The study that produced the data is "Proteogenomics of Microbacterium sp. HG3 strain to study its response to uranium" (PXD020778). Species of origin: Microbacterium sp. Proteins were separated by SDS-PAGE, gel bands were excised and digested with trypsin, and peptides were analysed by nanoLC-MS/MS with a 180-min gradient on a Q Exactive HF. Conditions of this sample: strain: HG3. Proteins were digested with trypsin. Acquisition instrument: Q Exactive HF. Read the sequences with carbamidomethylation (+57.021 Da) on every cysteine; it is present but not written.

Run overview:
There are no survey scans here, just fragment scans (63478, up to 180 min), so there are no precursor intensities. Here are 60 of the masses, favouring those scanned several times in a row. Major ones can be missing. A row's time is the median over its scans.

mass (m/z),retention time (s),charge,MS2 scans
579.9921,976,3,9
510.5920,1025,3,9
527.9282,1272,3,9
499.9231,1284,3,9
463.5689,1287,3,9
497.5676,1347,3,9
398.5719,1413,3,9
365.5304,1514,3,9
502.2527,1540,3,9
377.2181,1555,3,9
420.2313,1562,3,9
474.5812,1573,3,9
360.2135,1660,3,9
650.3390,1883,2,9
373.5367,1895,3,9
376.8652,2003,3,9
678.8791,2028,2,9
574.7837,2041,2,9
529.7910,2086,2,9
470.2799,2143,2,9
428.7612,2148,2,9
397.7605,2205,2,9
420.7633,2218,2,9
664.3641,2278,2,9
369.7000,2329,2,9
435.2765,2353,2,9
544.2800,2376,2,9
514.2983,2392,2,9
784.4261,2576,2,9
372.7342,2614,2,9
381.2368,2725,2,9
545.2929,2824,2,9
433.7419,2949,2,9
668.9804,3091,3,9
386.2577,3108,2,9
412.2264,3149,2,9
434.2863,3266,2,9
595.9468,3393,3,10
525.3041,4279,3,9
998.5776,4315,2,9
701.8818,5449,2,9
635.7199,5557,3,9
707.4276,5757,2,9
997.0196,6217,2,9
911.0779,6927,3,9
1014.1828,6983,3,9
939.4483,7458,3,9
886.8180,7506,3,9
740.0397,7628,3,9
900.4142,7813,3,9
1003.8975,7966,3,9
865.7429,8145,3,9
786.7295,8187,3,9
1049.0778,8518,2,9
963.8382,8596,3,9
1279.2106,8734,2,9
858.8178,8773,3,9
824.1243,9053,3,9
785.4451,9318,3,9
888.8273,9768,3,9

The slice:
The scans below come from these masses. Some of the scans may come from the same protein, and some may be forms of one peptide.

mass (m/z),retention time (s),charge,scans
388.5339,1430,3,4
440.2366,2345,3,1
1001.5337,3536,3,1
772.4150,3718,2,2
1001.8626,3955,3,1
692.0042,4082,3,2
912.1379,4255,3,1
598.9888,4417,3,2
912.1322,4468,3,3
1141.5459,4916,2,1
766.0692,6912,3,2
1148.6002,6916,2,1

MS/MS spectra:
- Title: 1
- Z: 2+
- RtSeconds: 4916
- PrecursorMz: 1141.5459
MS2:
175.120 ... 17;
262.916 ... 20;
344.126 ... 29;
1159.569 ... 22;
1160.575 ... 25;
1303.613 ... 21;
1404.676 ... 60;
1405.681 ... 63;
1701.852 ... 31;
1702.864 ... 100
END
Sequence: ETMFAPTVTGSPMQNACAVIR at M+1
ID confidence: fairly confident, 90%
Source protein: anthranilate synthase (phzE1, A0A4Y4B3Y4, Microbacterium maritypicum)
Peak annotations:
175.120: y1
344.126: b3-18
1159.569: y10
1160.575: y10 13C
1303.613: y12
1404.676: y13
1405.681: y13 13C
1701.852: y16
1702.864: y16 13C

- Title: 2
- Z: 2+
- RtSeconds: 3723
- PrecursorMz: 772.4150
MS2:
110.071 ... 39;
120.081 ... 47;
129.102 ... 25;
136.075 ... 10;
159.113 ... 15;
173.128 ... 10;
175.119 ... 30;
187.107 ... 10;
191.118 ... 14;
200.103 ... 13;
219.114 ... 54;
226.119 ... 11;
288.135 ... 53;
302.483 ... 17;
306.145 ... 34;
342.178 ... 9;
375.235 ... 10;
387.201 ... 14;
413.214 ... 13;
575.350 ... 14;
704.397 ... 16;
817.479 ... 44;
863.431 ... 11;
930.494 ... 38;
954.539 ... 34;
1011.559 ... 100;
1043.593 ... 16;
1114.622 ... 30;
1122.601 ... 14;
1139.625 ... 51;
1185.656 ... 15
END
Sequence: FASVQGHLESILSR
ID confidence: confident, 99%
Source protein: anthranilate synthase (phzE1, A0A4Y4B3Y4, Microbacterium maritypicum)
Peak annotations:
110.071: imm(H)
120.081: imm(F)
159.113: SV-28 internal
175.119: y1
187.107: SV internal
191.118: a2
219.114: b2
288.135: b3-18
306.145: b3
375.235: y3
387.201: b4-18
575.350: y5
704.397: y6
817.479: y7
954.539: y8
1011.559: y9
1122.601: y10-17
1139.625: y10

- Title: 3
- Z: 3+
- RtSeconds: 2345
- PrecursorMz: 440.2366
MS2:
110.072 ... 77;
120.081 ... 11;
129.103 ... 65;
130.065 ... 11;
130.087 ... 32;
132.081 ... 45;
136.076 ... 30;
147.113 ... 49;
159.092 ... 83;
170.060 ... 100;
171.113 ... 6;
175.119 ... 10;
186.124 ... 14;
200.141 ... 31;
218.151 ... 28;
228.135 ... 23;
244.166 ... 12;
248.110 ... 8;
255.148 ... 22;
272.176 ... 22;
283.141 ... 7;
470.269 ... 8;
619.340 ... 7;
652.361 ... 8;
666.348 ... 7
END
Sequence: KKVDNWAMQAK
ID confidence: fairly confident, 85%
Competing matches: WLGAHTGYTLAK at M+1, doubtful, 10%
The fragments do not clearly separate these candidates.
Source protein: Glycosyl transferase (NS220_11095, A0A147EW69, Microbacterium testaceum)
Peak annotations under the best match:
129.103: b2^2
130.087: y1-17
147.113: y1
159.092: imm(W)
200.141: y2-18
218.151: y2

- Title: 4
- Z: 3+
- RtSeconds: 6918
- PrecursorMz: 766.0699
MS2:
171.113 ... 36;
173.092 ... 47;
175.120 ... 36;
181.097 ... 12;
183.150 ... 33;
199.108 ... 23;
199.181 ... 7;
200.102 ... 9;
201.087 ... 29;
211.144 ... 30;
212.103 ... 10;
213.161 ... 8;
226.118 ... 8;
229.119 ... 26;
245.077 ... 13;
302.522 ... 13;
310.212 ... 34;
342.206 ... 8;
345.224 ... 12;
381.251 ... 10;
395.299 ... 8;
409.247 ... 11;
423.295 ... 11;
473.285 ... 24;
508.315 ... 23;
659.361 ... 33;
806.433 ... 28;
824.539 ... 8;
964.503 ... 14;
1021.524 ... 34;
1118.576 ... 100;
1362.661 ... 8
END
Sequence: AEPTPIVLLDEPGGTFWQGLR
ID confidence: confident, 99%
Source protein: TIGR00730 family Rossman fold protein (PWF71_09855, A0AAJ5V9K5, Microbacterium maritypicum)
Peak annotations:
171.113: GL internal
173.092: a2
175.120: y1
181.097: PT-18 internal
183.150: PI-28 internal
199.108: PT internal
201.087: b2
211.144: PI internal
212.103: PGG internal
213.161: IV internal
229.119: LD internal
245.077: DE internal
310.212: PIV internal
345.224: y3
409.247: PTPI internal
423.295: PIVL internal
473.285: y4
508.315: PTPIV internal
659.361: y5
806.433: y6
964.503: y8
1021.524: y9
1118.576: y10
1362.661: y12

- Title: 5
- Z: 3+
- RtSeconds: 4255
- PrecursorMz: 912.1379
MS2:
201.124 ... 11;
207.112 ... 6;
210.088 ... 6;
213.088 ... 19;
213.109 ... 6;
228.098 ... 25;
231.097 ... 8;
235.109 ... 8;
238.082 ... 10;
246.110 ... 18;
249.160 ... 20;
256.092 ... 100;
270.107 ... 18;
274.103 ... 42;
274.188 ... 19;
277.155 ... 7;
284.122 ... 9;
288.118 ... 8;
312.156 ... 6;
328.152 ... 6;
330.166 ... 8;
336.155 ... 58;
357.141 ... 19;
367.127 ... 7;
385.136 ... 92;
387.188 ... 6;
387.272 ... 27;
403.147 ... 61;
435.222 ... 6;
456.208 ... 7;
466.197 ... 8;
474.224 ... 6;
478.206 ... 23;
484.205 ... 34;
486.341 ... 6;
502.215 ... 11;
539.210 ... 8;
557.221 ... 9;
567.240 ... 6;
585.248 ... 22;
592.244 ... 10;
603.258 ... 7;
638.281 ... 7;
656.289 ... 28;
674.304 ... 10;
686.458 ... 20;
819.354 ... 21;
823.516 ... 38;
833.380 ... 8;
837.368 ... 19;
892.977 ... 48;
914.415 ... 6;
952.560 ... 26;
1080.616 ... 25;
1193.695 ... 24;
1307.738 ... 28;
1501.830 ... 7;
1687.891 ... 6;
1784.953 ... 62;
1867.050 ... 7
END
Sequence: N(deam)GTEVTAYIPGEGHNLQEHSLVLVR
ID confidence: confident, 99%
Source protein: Small ribosomal subunit protein uS12 (rpsL, A0A147F007, Microbacterium testaceum)
Peak annotations:
201.124: VT internal
207.112: AY-28 internal
213.088: TE-18 internal
231.097: TE internal
235.109: AY internal
246.110: a3
249.160: YI-28 internal
256.092: b3-18
270.107: GTE-18 internal
274.103: b3
274.188: y2
277.155: YI internal
284.122: PGE internal
288.118: GTE internal
312.156: TEV-18 internal
330.166: TEV internal
336.155: TAY internal
385.136: b4-18
387.188: GTEV internal
387.272: y3
403.147: b4
435.222: VTAY internal
478.206: PGEGH internal
484.205: b5-18
486.341: y4
502.215: b5
585.248: b6-18
603.258: b6
656.289: b7-18
674.304: b7
686.458: y6
819.354: b8-18
823.516: y7
837.368: b8
892.977: y16^2
952.560: y8
1080.616: y9
1193.695: y10
1307.738: y11
1501.830: y13
1687.891: y15
1784.953: y16

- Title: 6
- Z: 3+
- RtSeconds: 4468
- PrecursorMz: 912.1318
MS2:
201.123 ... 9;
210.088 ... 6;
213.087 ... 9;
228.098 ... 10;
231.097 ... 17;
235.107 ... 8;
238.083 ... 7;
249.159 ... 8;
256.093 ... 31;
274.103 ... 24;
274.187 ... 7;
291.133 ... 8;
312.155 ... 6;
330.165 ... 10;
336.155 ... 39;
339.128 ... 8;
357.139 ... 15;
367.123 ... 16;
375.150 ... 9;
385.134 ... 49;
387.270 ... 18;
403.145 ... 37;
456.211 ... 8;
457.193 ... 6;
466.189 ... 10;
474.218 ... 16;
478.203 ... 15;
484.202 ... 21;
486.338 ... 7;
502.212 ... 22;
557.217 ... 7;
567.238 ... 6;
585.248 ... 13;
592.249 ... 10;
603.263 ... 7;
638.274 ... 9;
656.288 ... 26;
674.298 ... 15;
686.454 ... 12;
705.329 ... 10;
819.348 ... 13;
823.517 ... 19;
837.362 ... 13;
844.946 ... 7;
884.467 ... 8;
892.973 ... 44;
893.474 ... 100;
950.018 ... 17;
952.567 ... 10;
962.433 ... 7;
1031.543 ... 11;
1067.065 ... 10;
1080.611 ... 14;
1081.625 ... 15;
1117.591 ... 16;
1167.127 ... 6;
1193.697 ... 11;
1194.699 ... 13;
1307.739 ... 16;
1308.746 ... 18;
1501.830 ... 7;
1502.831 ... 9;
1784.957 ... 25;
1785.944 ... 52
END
Same precursor as scan 5, but 4 min later. The peaks in common include scan 5's y4, y6, y7, y9, y10, y11, y13 and y16^2.
Sequence: N(deam)GTEVTAYIPGEGHNLQEHSLVLVR
ID confidence: confident, 99%
Source protein: Small ribosomal subunit protein uS12 (rpsL, A0A147F007, Microbacterium testaceum)
Peak annotations:
201.123: VT internal
213.087: TE-18 internal
231.097: TE internal
235.107: AY internal
256.093: b3-18
274.103: b3
274.187: y2
312.155: TEV-18 internal
330.165: TEV internal
336.155: TAY internal
375.150: a4
385.134: b4-18
387.270: y3
403.145: b4
474.218: a5
478.203: PGEGH internal
484.202: b5-18
486.338: y4
502.212: b5
585.248: b6-18
592.249: PGEGHN internal
603.263: b6
656.288: b7-18
674.298: b7
686.454: y6
819.348: b8-18
823.517: y7
837.362: b8
892.973: y16^2
1080.611: y9
1193.697: y10
1194.699: y10 13C
1307.739: y11
1308.746: y11 13C
1501.830: y13
1502.831: y13 13C

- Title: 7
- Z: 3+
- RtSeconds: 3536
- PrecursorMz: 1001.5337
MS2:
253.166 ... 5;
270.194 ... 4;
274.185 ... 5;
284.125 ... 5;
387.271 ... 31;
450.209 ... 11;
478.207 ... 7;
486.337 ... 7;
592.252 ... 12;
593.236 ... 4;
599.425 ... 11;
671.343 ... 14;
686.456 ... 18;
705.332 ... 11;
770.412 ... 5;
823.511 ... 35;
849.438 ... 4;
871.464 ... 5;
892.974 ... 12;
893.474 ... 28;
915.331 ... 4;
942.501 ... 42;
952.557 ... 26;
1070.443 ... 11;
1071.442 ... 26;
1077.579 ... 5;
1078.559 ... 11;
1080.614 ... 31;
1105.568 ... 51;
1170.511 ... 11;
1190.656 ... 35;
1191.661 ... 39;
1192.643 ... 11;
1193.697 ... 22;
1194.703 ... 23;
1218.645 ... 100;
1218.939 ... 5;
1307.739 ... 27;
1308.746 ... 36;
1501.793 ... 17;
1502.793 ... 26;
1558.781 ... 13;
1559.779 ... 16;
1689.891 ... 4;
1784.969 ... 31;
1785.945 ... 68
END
Against scan 5, the neutral mass is about 268.19 Da heavier. Recurring here: scan 5's y4, y6, y7, y8, y9, y10, y11 and y16^2. Moved by the same mass: scan 5's b4 to 671.343 (b6 here), b5 to 770.412 (b7 here), b6 to 871.464 (b8 here), b7 to 942.501 (b9 here), b8 to 1105.568 (b10 here).
Sequence: LRNGTEVTAYIPGEGHNLQEHSLVLVR
ID confidence: confident, 99%
Source protein: Small ribosomal subunit protein uS12 (rpsL, A0A147F007, Microbacterium testaceum)
Peak annotations:
253.166: b2-17
270.194: b2
274.185: y2
284.125: PGE internal
387.271: y3
478.207: PGEGH internal
486.337: y4
599.425: y5
671.343: b6
686.456: y6
770.412: b7
823.511: y7
871.464: b8
892.974: y16^2
942.501: b9
952.557: y8
1080.614: y9
1105.568: b10
1190.656: a11
1191.661: a11 13C
1193.697: y10
1194.703: y10 13C
1218.645: b11
1307.739: y11
1308.746: y11 13C
1501.793: precursor^2
1558.781: b15
1559.779: b15 13C

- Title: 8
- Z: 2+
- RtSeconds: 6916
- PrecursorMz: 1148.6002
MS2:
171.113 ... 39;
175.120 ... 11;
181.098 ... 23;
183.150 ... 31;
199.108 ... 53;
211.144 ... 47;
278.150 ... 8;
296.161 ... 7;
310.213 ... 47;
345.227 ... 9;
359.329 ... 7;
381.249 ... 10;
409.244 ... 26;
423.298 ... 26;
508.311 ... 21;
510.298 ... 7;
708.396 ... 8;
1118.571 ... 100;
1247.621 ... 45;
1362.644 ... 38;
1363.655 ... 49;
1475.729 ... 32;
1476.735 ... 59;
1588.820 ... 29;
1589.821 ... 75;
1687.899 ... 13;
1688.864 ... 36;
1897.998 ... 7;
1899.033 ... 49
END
Same neutral mass as scan 4, in a different charge state and at about the same time. Shared peaks include that scan's y1, y3, y10 and y12.
Sequence: AEPTPIVLLDEPGGTFWQGLR
ID confidence: fairly confident, 90%
Source protein: TIGR00730 family Rossman fold protein (PWF71_09855, A0AAJ5V9K5, Microbacterium maritypicum)
Peak annotations:
175.120: y1
278.150: PTP-18 internal
296.161: PTP internal
310.213: PIV internal
345.227: y3
409.244: PTPI internal
423.298: PIVL internal
708.396: b7
1118.571: y10
1247.621: y11
1362.644: y12
1363.655: y12 13C
1475.729: y13
1588.820: y14
1687.899: y15
1897.998: y17

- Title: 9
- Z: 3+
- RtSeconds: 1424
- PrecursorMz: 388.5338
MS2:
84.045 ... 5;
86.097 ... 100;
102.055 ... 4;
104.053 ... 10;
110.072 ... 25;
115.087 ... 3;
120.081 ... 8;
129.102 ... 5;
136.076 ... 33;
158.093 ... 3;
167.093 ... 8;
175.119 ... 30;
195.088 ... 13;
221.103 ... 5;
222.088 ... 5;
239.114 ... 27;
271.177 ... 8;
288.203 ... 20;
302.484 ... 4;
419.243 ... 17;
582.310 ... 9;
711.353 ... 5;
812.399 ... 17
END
Sequence: LTHTEYMLR
ID confidence: confident, 99%
Source protein: anthranilate synthase (phzE1, A0A4Y4B3Y4, Microbacterium maritypicum)
Peak annotations:
84.045: imm(E-18)
86.097: imm(L/I)
102.055: imm(E)
104.053: imm(M)
110.072: imm(H)
136.076: imm(Y)
158.093: y1-17
175.119: y1
221.103: TH-18 internal
239.114: TH internal
271.177: y2-17
288.203: y2
419.243: y3
582.310: y4
711.353: y5
812.399: y6

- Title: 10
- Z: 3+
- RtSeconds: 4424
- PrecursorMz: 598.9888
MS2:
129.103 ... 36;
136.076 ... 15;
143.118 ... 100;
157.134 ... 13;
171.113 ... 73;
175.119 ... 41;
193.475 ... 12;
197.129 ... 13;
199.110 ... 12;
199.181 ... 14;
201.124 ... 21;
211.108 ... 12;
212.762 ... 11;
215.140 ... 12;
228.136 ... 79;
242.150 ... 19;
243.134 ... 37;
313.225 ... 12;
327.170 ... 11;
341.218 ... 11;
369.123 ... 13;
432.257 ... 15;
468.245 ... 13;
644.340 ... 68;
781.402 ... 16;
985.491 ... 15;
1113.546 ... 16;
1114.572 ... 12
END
Sequence: VAGLIEVGAGFHPDLSGR
ID confidence: confident, 99%
Peak annotations:
143.118: a2
171.113: b2
175.119: y1
201.124: LS internal
215.140: IE-28 internal
228.136: b3
242.150: AGL internal
243.134: IE internal
313.225: a4
341.218: b4
432.257: y4
644.340: y6
781.402: y7
985.491: y9
1113.546: y11

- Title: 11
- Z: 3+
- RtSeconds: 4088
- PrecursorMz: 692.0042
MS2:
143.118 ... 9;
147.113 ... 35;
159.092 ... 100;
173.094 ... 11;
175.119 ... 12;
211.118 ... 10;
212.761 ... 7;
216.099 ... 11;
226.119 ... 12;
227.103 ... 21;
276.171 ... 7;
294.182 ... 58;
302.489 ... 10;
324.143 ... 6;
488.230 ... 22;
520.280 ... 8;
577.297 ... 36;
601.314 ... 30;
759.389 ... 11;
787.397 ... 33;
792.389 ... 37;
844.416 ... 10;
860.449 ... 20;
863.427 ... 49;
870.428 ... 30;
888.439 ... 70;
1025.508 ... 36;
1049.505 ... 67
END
Sequence: RMAELWTHWASQGPEFK
ID confidence: confident, 99%
Peak annotations:
147.113: y1
159.092: imm(W)
216.099: SQ internal
227.103: PE internal
276.171: y2-18
294.182: y2
324.143: HW internal
488.230: b4
520.280: y4
577.297: y5
601.314: b5
787.397: b6
792.389: y7
860.449: a7
863.427: y8
870.428: b7-18
888.439: b7
1025.508: b8
1049.505: y9

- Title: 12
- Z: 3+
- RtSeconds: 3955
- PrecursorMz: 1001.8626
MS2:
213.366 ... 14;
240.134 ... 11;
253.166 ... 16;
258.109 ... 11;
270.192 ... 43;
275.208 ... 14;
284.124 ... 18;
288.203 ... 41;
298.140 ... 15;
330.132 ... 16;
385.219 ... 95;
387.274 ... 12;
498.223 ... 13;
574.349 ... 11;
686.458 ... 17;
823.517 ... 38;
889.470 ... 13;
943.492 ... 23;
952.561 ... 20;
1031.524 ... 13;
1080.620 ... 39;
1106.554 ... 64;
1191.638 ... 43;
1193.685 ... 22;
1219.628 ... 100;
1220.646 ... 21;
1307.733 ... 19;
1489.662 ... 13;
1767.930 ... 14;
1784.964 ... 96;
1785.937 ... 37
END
Relative to scan 7, this peptide measures about 0.99 Da heavier. The peaks in common include scan 7's b2, y3, y6, y7, y8, y9, y10 and y11. Moved by the same mass: that scan's b9 to 943.492, b10 to 1106.554, b11 to 1219.628.
Sequence: LRN(deam)GTEVTAYIPGEGHNLQEHSLVLVR
ID confidence: leaning, 80%
Source protein: Small ribosomal subunit protein uS12 (rpsL, A0A147F007, Microbacterium testaceum), if the peptide is right
Peak annotations:
253.166: b2-17
258.109: QE internal
270.192: b2
284.124: PGE internal
385.219: b3
387.274: y3
686.458: y6
823.517: y7
943.492: b9
952.561: y8
1080.620: y9
1106.554: b10
1191.638: a11
1193.685: y10
1219.628: b11
1307.733: y11
1767.930: y16-17
1784.964: y16

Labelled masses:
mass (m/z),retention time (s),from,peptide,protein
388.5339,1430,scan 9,LTHTEYMLR,phzE1
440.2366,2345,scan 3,KKVDNWAMQAK,Glycosyl transferase (A0A147EW69)
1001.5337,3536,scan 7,LRNGTEVTAYIPGEGHNLQEHSLVLVR,rpsL
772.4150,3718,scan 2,FASVQGHLESILSR,phzE1
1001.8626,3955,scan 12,LRN(deam)GTEVTAYIPGEGHNLQEHSLVLVR (uncertain),"rpsL, if the peptide is right"
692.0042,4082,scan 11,RMAELWTHWASQGPEFK,-
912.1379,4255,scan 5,N(deam)GTEVTAYIPGEGHNLQEHSLVLVR,rpsL
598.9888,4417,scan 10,VAGLIEVGAGFHPDLSGR,-
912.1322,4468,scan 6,N(deam)GTEVTAYIPGEGHNLQEHSLVLVR,rpsL
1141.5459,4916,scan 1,ETMFAPTVTGSPMQNACAVIR at M+1,phzE1
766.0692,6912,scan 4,AEPTPIVLLDEPGGTFWQGLR,TIGR00730 family Rossman fold protein (A0AAJ5V9K5)
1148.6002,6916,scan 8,AEPTPIVLLDEPGGTFWQGLR,TIGR00730 family Rossman fold protein (A0AAJ5V9K5)

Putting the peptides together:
- Scans 1, 2 and 9: 3 peptides of anthranilate synthase (phzE1, A0A4Y4B3Y4, Microbacterium maritypicum). These scans cover residues 264-272, 285-305 and 599-612 of its 627 residues.
- Scans 5, 6 and 7: 2 peptides of Small ribosomal subunit protein uS12 (rpsL, A0A147F007, Microbacterium testaceum). These scans cover residues 57-83 of its 122 residues. Scan 12 may belong here too.